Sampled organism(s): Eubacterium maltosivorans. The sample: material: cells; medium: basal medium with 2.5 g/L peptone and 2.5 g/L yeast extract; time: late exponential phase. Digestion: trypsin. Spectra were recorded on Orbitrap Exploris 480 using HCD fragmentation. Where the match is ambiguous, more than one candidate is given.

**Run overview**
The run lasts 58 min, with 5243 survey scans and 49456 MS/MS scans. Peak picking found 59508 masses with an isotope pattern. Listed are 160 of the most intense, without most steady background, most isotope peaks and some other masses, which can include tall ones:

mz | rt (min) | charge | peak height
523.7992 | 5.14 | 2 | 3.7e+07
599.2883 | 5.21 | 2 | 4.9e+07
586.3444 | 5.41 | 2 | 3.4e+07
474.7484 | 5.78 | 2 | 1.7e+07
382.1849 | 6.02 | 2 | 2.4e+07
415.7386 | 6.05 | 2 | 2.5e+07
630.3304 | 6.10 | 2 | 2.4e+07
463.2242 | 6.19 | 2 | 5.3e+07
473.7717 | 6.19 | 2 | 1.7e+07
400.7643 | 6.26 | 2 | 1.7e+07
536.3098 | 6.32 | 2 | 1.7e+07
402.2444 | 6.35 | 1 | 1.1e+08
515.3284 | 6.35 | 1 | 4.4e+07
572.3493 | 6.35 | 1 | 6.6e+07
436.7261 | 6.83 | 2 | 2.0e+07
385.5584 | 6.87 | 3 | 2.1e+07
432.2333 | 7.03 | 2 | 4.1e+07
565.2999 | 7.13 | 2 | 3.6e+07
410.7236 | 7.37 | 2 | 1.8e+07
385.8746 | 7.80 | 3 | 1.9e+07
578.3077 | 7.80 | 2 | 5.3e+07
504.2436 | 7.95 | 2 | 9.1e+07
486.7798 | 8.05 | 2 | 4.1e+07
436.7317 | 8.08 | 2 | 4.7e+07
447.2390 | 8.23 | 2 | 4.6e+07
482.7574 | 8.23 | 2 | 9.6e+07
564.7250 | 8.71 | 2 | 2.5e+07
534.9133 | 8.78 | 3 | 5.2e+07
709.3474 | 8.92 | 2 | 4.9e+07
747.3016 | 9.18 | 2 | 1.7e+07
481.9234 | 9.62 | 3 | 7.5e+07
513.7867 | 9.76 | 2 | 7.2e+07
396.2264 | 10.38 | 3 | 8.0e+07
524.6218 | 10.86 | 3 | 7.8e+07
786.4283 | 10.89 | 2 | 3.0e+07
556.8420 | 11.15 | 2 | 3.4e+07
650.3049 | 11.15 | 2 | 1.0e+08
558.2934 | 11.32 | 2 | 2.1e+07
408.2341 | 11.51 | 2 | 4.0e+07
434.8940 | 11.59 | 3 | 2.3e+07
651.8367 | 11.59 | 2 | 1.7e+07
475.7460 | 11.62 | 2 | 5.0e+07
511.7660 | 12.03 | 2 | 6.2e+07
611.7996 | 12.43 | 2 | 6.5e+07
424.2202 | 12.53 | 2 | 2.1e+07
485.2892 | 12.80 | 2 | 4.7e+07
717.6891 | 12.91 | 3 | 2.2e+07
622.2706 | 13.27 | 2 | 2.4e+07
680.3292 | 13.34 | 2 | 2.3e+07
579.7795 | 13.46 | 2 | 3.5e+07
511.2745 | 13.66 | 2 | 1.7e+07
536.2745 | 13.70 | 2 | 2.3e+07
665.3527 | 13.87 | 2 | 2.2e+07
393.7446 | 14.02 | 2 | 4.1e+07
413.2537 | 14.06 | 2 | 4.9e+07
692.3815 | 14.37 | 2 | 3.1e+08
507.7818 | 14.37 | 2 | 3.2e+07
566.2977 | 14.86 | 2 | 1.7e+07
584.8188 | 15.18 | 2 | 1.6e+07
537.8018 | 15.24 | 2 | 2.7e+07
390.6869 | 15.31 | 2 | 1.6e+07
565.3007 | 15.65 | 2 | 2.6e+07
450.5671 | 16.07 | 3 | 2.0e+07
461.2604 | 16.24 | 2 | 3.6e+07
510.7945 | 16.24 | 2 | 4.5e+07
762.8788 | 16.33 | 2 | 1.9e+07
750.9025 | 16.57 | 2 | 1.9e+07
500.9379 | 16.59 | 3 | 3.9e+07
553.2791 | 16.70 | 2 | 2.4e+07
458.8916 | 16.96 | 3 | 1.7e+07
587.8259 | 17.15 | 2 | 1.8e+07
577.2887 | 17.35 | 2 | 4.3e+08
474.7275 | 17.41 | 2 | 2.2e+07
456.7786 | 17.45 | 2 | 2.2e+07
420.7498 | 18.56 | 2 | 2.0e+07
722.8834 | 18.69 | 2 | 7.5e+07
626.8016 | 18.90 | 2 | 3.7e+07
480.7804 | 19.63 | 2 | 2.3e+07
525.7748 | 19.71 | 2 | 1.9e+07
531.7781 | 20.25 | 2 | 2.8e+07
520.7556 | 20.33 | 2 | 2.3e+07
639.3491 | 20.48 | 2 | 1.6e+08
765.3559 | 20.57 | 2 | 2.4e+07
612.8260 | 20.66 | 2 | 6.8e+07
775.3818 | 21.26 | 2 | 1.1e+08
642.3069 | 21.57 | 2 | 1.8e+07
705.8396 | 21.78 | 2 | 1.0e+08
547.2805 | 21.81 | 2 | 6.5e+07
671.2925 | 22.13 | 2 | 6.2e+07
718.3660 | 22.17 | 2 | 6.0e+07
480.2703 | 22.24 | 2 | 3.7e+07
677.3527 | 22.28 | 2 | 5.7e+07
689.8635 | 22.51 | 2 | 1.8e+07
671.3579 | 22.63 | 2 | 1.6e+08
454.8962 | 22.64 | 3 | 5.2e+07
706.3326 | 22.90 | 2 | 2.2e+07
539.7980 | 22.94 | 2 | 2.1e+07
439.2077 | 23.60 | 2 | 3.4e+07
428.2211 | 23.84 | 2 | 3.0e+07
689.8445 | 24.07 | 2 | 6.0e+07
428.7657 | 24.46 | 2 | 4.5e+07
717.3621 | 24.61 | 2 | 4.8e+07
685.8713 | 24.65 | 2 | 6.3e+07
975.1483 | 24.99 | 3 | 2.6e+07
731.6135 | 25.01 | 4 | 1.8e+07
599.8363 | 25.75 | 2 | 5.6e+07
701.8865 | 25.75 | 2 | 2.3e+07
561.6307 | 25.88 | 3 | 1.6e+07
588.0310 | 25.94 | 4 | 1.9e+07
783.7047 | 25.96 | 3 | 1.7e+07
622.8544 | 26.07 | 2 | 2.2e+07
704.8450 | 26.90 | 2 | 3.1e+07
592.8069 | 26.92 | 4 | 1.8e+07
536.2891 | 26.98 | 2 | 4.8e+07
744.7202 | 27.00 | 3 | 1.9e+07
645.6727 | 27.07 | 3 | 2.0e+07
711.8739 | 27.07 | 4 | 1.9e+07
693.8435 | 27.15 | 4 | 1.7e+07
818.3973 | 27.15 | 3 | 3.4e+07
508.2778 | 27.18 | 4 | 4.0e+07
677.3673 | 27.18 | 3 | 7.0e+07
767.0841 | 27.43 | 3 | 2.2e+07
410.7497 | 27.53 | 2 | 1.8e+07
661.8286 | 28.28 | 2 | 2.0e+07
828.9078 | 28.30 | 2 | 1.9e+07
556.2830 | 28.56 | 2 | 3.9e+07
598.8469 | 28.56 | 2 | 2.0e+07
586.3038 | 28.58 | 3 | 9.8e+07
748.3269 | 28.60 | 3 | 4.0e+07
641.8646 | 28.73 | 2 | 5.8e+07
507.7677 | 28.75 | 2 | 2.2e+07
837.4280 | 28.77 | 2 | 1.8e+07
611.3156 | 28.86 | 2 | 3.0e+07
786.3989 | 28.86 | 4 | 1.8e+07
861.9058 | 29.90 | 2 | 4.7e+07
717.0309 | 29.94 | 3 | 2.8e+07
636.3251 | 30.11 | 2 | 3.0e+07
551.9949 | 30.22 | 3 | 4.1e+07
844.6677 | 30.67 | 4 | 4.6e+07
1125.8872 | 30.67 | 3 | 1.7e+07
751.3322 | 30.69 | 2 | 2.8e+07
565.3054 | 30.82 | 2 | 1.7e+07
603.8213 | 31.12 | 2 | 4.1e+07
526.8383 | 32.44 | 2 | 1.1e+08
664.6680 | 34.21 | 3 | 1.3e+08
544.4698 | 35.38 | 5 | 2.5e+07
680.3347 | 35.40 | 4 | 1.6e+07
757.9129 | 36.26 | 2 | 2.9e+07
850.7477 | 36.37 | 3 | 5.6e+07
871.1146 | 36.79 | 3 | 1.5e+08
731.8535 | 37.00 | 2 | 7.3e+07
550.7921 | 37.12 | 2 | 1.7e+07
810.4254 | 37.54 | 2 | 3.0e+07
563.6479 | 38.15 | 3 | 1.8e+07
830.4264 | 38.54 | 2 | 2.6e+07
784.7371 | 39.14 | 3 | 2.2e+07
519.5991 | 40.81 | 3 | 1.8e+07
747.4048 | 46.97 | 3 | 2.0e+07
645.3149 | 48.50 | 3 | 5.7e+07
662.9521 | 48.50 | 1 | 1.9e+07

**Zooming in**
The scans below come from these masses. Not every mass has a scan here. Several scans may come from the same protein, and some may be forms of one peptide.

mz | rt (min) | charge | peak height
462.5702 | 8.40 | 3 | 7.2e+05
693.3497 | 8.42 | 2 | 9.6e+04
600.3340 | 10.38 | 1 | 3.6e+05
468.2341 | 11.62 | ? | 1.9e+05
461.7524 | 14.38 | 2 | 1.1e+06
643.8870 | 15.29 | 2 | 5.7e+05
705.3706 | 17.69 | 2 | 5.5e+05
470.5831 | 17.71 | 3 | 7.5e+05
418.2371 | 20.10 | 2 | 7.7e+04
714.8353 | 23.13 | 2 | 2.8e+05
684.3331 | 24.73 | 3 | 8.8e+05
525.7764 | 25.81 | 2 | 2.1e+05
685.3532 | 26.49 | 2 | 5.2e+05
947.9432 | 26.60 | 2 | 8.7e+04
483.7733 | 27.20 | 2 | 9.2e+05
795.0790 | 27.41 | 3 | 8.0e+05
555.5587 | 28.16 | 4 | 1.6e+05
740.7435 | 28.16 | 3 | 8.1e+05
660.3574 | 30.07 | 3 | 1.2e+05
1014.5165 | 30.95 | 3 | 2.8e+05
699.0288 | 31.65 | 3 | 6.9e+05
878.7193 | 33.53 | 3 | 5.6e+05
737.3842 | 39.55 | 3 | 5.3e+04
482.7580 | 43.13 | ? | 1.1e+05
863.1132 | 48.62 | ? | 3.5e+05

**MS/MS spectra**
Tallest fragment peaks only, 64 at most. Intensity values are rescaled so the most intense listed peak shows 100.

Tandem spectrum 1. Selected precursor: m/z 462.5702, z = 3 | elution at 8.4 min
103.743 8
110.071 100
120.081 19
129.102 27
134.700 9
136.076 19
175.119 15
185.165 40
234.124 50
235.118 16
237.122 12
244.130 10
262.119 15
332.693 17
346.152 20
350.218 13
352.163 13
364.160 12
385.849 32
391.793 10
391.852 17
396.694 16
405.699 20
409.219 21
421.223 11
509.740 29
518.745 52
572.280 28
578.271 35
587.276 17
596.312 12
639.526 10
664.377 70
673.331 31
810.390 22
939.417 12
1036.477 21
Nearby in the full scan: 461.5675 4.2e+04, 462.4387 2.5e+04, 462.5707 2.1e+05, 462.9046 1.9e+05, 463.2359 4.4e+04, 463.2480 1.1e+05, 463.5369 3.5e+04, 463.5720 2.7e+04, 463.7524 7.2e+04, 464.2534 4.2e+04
Interpreted peaks: 175.119 y(1) +R, 409.219 y(3) +AY, 572.280 y(4) +Y, 673.331 y(5) +T, 810.390 y(6) +H, 405.699 y(6)²⁺, 1036.477 y(8) +PE, 518.745 y(8)²⁺, 587.276 y(9)²⁺ +H, 391.852 y(9)³⁺, 350.218 b(3) +VIH, 396.694 y(6)-H2O²⁺, 509.740 y(8)-H2O²⁺, 578.271 y(9)-H2O²⁺, 185.165 a(2), 235.118 HP internal, 346.152 HPE-H2O internal, 364.160 HPE internal, 110.071 H immonium, 136.076 Y immonium
Best hit: VIHPEHTYAYR
Confidence: 0.99
Alternative assignments: none found
From: Glutathione biosynthesis bifunctional protein GshAB (gshAB, A0A4P9CAV5)

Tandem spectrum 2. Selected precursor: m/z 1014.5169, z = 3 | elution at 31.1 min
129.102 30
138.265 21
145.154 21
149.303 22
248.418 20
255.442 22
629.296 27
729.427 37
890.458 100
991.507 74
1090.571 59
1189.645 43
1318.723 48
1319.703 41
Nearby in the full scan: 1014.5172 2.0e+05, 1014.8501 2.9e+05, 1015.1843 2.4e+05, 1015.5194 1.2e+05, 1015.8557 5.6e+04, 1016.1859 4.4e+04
Interpreted peaks: 890.458 y(8), 991.507 y(9) +T, 1090.571 y(10) +V, 1189.645 y(11) +V, 729.427 b(6), 129.102 y(1)-H2O
Best hit: LKNPYITTDFSESQVEVVTPAYDTVPK
Confidence: 0.60
Alternative assignments: none found
From: Glutathione biosynthesis bifunctional protein GshAB (gshAB, A0A4P9CAV5), if the peptide is right

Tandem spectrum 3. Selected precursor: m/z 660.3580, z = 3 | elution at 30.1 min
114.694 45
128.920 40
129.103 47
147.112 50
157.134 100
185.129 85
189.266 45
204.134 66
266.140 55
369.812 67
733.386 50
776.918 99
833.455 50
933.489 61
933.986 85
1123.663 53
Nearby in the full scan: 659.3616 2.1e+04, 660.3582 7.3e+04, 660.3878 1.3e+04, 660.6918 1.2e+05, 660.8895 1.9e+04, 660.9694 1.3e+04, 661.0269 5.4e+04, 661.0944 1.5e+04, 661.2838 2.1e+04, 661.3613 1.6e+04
Interpreted peaks: 147.112 y(1) +K, 204.134 y(2) +G, 733.386 y(13)²⁺, 776.918 y(14)²⁺ +S, 833.455 y(15)²⁺ +I, 933.489 y(17)²⁺ +AE, 185.129 b(2) +IA, 129.103 y(1)-H2O, 157.134 a(2), 933.986 y(17)²⁺ M+1
Best hit: IAEISNYVLSGREPFVGK
Confidence: 0.90
Alternative assignments: none found
From: Citramalate synthase (CPZ25_006040, A0A4V1GLT5)

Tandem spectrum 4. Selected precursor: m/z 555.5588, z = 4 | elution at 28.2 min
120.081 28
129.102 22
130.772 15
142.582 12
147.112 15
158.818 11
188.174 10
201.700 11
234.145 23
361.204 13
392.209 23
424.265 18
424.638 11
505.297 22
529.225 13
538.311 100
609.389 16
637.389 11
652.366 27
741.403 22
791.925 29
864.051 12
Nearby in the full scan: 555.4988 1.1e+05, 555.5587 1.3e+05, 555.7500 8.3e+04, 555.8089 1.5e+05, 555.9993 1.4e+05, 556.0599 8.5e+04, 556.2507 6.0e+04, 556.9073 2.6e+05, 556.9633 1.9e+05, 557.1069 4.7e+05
Interpreted peaks: 147.112 y(1) +K, 361.204 y(3) +DV, 741.403 y(14)²⁺, 791.925 y(15)²⁺ +T, 424.265 b(4), 538.311 b(5) +N, 637.389 b(6) +V, 129.102 y(1)-H2O, 120.081 b(2)-NH3²⁺
Best hit: RVPANVTGDGVHTITQLVDVK
Confidence: 0.90
Alternative assignments: none found
From: Glutathione biosynthesis bifunctional protein GshAB (gshAB, A0A4P9CAV5)

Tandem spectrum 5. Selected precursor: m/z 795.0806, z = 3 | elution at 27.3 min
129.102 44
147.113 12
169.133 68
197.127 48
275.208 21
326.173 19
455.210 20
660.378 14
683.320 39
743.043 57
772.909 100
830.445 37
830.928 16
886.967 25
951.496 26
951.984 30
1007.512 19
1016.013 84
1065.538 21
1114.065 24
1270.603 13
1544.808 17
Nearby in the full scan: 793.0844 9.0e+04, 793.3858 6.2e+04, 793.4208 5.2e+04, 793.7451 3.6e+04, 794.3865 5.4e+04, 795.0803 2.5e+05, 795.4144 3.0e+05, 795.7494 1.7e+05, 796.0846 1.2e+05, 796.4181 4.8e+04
Interpreted peaks: 147.113 y(1) +K, 275.208 y(2) +K, 660.378 y(6), 1544.808 y(14), 772.909 y(14)²⁺, 886.967 y(16)²⁺ +ID, 951.496 y(17)²⁺ +E, 1016.013 y(18)²⁺ +E, 1065.538 y(19)²⁺ +V, 1114.065 y(20)²⁺ +P, 1007.512 y(18)-NH3²⁺, 129.102 a(2), 169.133 VP-CO internal, 197.127 VP internal, 326.173 PVE internal, 455.210 PVEE internal, 683.320 PVEEID internal
Best hit: GVPVEEIDPQDNFIGLGRGDKK
Confidence: 0.90
Alternative assignments: none found
From: Glutathione biosynthesis bifunctional protein GshAB (gshAB, A0A4P9CAV5)

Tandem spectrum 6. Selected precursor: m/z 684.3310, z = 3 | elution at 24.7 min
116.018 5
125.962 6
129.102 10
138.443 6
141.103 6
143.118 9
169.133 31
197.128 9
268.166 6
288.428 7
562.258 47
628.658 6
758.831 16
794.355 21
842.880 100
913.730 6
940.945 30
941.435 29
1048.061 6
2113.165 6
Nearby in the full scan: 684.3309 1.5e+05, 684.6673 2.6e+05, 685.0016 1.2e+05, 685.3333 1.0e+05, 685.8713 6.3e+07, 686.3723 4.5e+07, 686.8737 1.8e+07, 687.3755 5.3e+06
Interpreted peaks: 758.831 y(13)²⁺, 794.355 y(14)²⁺ +A, 842.880 y(15)²⁺ +P, 940.945 y(17)²⁺ +PV, 268.166 b(3) +GIP, 143.118 a(2), 169.133 PV-CO internal, 197.128 PV internal
Best hit: GIPVPAGEEFSSYDEAARR
Confidence: 0.90
Alternative assignments: none found
From: Glutathione biosynthesis bifunctional protein GshAB (gshAB, A0A4P9CAV5)

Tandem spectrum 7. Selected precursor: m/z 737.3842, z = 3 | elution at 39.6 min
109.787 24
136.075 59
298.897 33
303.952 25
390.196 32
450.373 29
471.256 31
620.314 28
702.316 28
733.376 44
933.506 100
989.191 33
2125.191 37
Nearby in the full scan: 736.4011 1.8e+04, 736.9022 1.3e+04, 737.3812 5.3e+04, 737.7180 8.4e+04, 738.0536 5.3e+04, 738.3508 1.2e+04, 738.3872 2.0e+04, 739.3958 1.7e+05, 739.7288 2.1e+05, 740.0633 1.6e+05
Interpreted peaks: 390.196 y(3) +ENK, 620.314 y(5) +VM, 933.506 y(8) +TVL, 136.075 Y immonium
Best hit: QATKTELDNYITVLVMENK
Confidence: 0.60
Alternative assignments: none found
From: Glutathione biosynthesis bifunctional protein GshAB (gshAB, A0A4P9CAV5), if the peptide is right

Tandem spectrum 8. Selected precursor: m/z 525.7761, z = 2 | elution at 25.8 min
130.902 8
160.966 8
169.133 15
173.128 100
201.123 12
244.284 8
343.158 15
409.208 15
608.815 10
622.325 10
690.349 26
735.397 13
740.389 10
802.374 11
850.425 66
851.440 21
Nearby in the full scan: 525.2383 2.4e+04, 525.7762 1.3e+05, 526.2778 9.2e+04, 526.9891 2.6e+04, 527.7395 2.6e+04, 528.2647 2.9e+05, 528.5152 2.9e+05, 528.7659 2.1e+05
Interpreted peaks: 409.208 y(3) +FDK, 622.325 y(5) +NV, 735.397 y(6) +L, 850.425 y(7) +D, 201.123 b(2) +TV, 173.128 a(2), 343.158 DLN internal
Best hit: TVDLNVFDK
Confidence: 0.99
Alternative assignments: none found
From: Glutathione biosynthesis bifunctional protein GshAB (gshAB, A0A4P9CAV5)

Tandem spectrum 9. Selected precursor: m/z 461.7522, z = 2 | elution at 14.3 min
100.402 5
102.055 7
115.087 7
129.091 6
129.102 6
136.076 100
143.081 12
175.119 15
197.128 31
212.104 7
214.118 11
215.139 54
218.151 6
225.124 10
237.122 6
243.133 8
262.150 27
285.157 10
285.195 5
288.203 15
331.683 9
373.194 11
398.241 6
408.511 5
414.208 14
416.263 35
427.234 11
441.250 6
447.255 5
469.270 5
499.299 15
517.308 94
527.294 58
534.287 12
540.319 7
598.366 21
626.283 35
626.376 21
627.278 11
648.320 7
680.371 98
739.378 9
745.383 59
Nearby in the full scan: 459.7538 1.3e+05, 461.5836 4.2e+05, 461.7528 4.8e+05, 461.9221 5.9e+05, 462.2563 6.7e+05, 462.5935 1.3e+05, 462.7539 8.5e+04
Interpreted peaks: 175.119 y(1) +R, 288.203 y(2) +I, 416.263 y(3) +Q, 517.308 y(4) +T, 680.371 y(5) +Y, 243.133 b(2) +EL, 499.299 y(4)-H2O, 331.683 y(5)-H2O²⁺, 225.124 b(2)-H2O, 102.055 a(1), 215.139 a(2), 136.076 Y immonium
Best hit: ELYTQIR
Confidence: 0.98
Alternative assignments: none found
From: Glutathione biosynthesis bifunctional protein GshAB (gshAB, A0A4P9CAV5)
Probably mixed in: AAAVNIVPNSTGAAK, 3+, precursor 461.92. Ions: 143.081 b(2), 214.118 b(3), 218.151 y(2), 447.255 y(5), 534.287 y(6), 745.383 y(8)

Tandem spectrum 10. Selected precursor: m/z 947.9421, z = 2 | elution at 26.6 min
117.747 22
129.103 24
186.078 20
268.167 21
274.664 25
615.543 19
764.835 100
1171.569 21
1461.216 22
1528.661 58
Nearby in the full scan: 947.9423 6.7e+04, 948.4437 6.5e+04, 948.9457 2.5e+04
Interpreted peaks: 1528.661 y(14), 764.835 y(14)²⁺, 268.167 b(3) +GIP, 1171.569 b(12)
Best hit: GIPVPAGEEFSSYDEAAR
Confidence: 0.60
Alternative assignments: none found
From: Glutathione biosynthesis bifunctional protein GshAB (gshAB, A0A4P9CAV5), if the peptide is right

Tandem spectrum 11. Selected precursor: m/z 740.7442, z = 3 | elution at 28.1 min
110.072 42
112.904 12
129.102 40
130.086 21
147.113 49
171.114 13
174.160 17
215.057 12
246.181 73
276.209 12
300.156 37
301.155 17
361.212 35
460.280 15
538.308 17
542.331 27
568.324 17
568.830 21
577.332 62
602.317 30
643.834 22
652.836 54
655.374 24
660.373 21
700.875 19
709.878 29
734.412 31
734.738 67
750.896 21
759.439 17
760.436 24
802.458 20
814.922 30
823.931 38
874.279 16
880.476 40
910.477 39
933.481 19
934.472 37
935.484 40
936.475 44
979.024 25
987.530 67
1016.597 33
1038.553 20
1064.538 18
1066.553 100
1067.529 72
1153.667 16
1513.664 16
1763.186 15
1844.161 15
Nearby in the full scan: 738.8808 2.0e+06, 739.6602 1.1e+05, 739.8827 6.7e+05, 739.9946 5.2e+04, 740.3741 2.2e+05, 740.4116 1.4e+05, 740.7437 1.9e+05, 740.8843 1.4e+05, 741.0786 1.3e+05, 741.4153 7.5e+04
Interpreted peaks: 147.113 y(1) +K, 246.181 y(2) +V, 361.212 y(3) +D, 460.280 y(4) +V, 802.458 y(7) +TQL, 1016.597 y(9) +TI, 1153.667 y(10) +H, 577.332 y(10)²⁺, 655.374 y(12)²⁺ +GV, 538.308 b(5), 910.477 b(9), 1066.553 b(11) +GV, 602.317 b(12)²⁺ +H, 652.836 b(13)²⁺ +T, 823.931 b(16)²⁺ +ITQ, 880.476 b(17)²⁺ +L, 987.530 b(19)²⁺ +VD, 129.102 y(1)-H2O, 130.086 y(1)-NH3, 568.324 y(10)-H2O²⁺, 568.830 y(10)-NH3²⁺, 643.834 b(13)-H2O²⁺, 700.875 b(14)-NH3²⁺, 750.896 b(15)-H2O²⁺, 814.922 b(16)-H2O²⁺, 979.024 b(19)-NH3²⁺, 734.412 precursor-H2O³⁺, 734.738 precursor-NH3³⁺, 110.072 H immonium
Best hit: RVPANVTGDGVHTITQLVDVK with an M+1 precursor
Confidence: 0.99
Alternative assignments: none found
From: Glutathione biosynthesis bifunctional protein GshAB (gshAB, A0A4P9CAV5)

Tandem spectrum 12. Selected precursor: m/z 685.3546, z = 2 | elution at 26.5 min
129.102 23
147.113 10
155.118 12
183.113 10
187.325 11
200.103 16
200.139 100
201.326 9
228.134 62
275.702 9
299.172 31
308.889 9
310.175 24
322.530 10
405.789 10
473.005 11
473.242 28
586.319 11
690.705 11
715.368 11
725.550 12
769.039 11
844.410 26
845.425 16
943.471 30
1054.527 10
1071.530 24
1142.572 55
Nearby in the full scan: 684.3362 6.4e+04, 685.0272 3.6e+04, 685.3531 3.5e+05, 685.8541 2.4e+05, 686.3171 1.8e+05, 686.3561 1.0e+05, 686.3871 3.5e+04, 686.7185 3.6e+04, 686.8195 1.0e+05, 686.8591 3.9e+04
Interpreted peaks: 147.113 y(1) +K, 310.175 y(2) +Y, 473.242 y(3) +Y, 586.319 y(4) +I, 715.368 y(5) +E, 844.410 y(6) +E, 943.471 y(7) +V, 1071.530 y(8) +Q, 1142.572 y(9) +A, 228.134 b(2) +NL, 299.172 b(3) +A, 129.102 y(1)-H2O, 1054.527 y(8)-NH3, 200.139 a(2), 200.103 AQ internal
Best hit: NLAQVEEIYYK
Confidence: 0.99
Alternative assignments: none found
From: 3-dehydroquinate synthase (aroB, A0A4P9CDT7)

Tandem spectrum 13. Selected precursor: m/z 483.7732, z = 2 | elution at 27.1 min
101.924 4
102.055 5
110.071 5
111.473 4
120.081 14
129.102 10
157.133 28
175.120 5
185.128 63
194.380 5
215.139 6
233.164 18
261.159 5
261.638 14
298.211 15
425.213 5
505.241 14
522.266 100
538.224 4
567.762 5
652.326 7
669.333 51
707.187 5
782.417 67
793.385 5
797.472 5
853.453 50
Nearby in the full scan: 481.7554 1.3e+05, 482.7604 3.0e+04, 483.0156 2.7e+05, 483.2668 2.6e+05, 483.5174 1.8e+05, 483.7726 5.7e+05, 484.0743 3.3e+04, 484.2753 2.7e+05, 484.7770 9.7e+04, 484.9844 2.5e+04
Interpreted peaks: 175.120 y(1) +R, 425.213 y(3) +SY, 522.266 y(4) +P, 261.638 y(4)²⁺, 669.333 y(5) +F, 782.417 y(6) +L, 853.453 y(7) +A, 185.128 b(2) +IA, 298.211 b(3) +L, 505.241 y(4)-NH3, 157.133 a(2), 233.164 LF-CO internal, 261.159 LF internal, 120.081 F immonium
Best hit: IALFPSYR
Confidence: 0.99
Alternative assignments: none found
From: Glutathione biosynthesis bifunctional protein GshAB (gshAB, A0A4P9CAV5)

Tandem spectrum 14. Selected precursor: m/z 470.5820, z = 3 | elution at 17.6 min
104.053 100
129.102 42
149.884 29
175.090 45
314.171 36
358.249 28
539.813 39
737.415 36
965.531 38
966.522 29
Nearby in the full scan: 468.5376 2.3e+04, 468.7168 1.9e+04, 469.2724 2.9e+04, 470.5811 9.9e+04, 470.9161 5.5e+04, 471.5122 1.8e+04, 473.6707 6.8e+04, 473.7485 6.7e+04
Interpreted peaks: 737.415 y(6), 965.531 y(8) +VE, 539.813 y(9)²⁺ +I, 129.102 y(1)-H2O, 175.090 a(2), 314.171 AEI internal, 104.053 M immonium
Best hit: MAEIVEKEGYLK
Confidence: 0.90
Alternative assignments: none found
From: Glutathione biosynthesis bifunctional protein GshAB (gshAB, A0A4P9CAV5)

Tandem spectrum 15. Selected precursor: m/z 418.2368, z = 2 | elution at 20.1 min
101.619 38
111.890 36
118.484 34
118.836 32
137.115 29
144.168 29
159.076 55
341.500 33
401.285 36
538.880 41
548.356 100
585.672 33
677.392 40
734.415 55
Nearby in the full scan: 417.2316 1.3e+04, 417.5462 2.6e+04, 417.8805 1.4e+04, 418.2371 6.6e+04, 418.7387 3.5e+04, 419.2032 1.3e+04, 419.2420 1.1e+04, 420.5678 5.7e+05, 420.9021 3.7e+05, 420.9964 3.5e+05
Interpreted peaks: 401.285 y(3) +ILR, 548.356 y(4) +F, 677.392 y(5) +E, 734.415 y(6) +G, 159.076 b(2) +TG
Best hit: TGEFILR
Confidence: 0.99
Alternative assignments: none found
From: Glutathione biosynthesis bifunctional protein GshAB (gshAB, A0A4P9CAV5)

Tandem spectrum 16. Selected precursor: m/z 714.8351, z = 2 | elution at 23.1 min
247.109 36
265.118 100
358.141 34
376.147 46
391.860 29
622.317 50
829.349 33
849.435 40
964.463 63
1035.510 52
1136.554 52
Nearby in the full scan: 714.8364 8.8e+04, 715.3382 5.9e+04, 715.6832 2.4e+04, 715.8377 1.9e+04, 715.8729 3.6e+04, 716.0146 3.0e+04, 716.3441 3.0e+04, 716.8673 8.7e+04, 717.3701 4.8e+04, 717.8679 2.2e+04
Interpreted peaks: 622.317 y(5), 849.435 y(7) +VQ, 964.463 y(8) +D, 1035.510 y(9) +A, 1136.554 y(10) +T, 376.147 b(3)-H2O, 265.118 a(2)
Best hit: EYTADVQNFVDK
Confidence: 0.90
Alternative assignments: none found
From: Glutathione biosynthesis bifunctional protein GshAB (gshAB, A0A4P9CAV5)

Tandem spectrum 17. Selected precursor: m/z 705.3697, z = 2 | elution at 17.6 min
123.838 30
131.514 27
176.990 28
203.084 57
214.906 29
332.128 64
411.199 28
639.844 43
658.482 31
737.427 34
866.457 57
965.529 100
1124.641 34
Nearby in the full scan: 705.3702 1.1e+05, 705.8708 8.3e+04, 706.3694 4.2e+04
Interpreted peaks: 737.427 y(6), 866.457 y(7) +E, 965.529 y(8) +V, 639.844 y(11)²⁺ +AEI, 203.084 b(2) +MA, 332.128 b(3) +E
Best hit: MAEIVEKEGYLK
Confidence: 0.99
Alternative assignments: none found
From: Glutathione biosynthesis bifunctional protein GshAB (gshAB, A0A4P9CAV5)

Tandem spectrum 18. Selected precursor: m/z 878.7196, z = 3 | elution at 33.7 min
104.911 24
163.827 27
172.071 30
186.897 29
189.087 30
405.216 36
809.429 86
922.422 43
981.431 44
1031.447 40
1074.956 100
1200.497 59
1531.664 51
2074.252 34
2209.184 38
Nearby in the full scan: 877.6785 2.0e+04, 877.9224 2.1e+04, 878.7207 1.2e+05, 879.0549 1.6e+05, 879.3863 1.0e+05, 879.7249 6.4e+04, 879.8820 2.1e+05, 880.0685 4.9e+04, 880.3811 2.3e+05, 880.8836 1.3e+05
Interpreted peaks: 809.429 y(6), 405.216 y(6)²⁺, 1531.664 y(12), 1031.447 y(18)²⁺, 1074.956 y(19)²⁺ +S, 172.071 b(2) +GN, 1200.497 b(13)-H2O, 189.087 ST internal
Best hit: GNSNISTGGDSIDMTDEMPDFFKR
Confidence: 0.60
Alternative assignments: none found
From: Glutathione biosynthesis bifunctional protein GshAB (gshAB, A0A4P9CAV5), if the peptide is right

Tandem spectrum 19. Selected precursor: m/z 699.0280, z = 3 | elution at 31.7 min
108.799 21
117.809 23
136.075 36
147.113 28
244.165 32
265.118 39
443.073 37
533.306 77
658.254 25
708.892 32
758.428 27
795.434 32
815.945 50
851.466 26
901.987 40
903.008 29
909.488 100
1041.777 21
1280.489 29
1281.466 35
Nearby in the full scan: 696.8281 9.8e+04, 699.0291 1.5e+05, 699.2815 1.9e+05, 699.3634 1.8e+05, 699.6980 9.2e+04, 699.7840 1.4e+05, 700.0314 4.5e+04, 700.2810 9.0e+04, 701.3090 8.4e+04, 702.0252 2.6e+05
Interpreted peaks: 147.113 y(1) +K, 244.165 y(2) +P, 708.892 y(13)²⁺, 758.428 y(14)²⁺ +V, 815.945 y(15)²⁺ +D, 851.466 y(16)²⁺ +A, 901.987 y(17)²⁺ +T, 265.118 a(2), 136.075 Y immonium
Best hit: EYTADVQNFVDKGLISAPK
Confidence: 0.90
Alternative assignments: none found
From: Glutathione biosynthesis bifunctional protein GshAB (gshAB, A0A4P9CAV5)

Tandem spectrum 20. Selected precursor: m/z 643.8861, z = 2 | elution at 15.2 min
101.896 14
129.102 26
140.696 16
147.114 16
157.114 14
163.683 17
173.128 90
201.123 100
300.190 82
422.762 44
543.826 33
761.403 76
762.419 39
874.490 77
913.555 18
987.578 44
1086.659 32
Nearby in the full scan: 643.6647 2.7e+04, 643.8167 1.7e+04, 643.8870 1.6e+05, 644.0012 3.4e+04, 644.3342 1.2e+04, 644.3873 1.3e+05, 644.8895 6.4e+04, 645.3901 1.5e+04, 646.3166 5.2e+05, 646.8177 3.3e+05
Interpreted peaks: 147.114 y(1) +K, 761.403 y(7), 874.490 y(8) +I, 987.578 y(9) +I, 1086.659 y(10) +V, 543.826 y(10)²⁺, 201.123 b(2) +SI, 300.190 b(3) +V, 129.102 y(1)-H2O, 173.128 a(2)
Best hit: SIVIISDKNVAK
Confidence: 0.90
Alternative assignments: none found
From: 3-dehydroquinate synthase (aroB, A0A4P9CDT7)

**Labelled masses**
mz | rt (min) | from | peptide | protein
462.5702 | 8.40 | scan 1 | VIHPEHTYAYR | gshAB
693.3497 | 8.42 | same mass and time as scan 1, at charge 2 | VIHPEHTYAYR | gshAB
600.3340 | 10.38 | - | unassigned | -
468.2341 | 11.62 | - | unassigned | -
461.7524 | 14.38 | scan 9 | ELYTQIR | gshAB
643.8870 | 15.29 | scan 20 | SIVIISDKNVAK | aroB
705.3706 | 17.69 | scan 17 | MAEIVEKEGYLK | gshAB
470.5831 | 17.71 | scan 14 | MAEIVEKEGYLK | gshAB
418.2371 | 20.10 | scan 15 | TGEFILR | gshAB
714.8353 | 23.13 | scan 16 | EYTADVQNFVDK | gshAB
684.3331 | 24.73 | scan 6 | GIPVPAGEEFSSYDEAARR | gshAB
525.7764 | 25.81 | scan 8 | TVDLNVFDK | gshAB
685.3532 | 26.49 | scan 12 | NLAQVEEIYYK | aroB
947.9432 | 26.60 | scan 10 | GIPVPAGEEFSSYDEAAR (uncertain) | gshAB, if the peptide is right
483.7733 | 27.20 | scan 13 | IALFPSYR | gshAB
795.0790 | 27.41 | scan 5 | GVPVEEIDPQDNFIGLGRGDKK | gshAB
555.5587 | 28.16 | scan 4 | RVPANVTGDGVHTITQLVDVK | gshAB
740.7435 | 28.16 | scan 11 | RVPANVTGDGVHTITQLVDVK with an M+1 precursor | gshAB
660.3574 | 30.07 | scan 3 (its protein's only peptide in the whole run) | IAEISNYVLSGREPFVGK | Citramalate synthase (A0A4V1GLT5) (rests on one peptide)
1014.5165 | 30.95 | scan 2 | LKNPYITTDFSESQVEVVTPAYDTVPK (uncertain) | gshAB, if the peptide is right
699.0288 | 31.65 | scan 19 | EYTADVQNFVDKGLISAPK | gshAB
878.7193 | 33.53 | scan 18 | GNSNISTGGDSIDMTDEMPDFFKR (uncertain) | gshAB, if the peptide is right
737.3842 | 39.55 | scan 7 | QATKTELDNYITVLVMENK (uncertain) | gshAB, if the peptide is right
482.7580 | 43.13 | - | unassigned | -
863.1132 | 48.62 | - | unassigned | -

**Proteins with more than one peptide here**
- Scans 1, 4, 5, 6, 8, 9, 11, 13, 14, 15, 16, 17 and 19: 11 peptides of Glutathione biosynthesis bifunctional protein GshAB (gshAB, A0A4P9CAV5). These scans cover residues 240-247, 251-276, 301-309, 402-424, 465-486, 520-538, 612-632 and 758-764 of its 771 residues. Scans 2, 7, 10 and 18 may belong here too.
- Scans 12 and 20: 2 peptides of 3-dehydroquinate synthase (aroB, A0A4P9CDT7). These scans cover residues 38-49 and 79-89 of its 355 residues.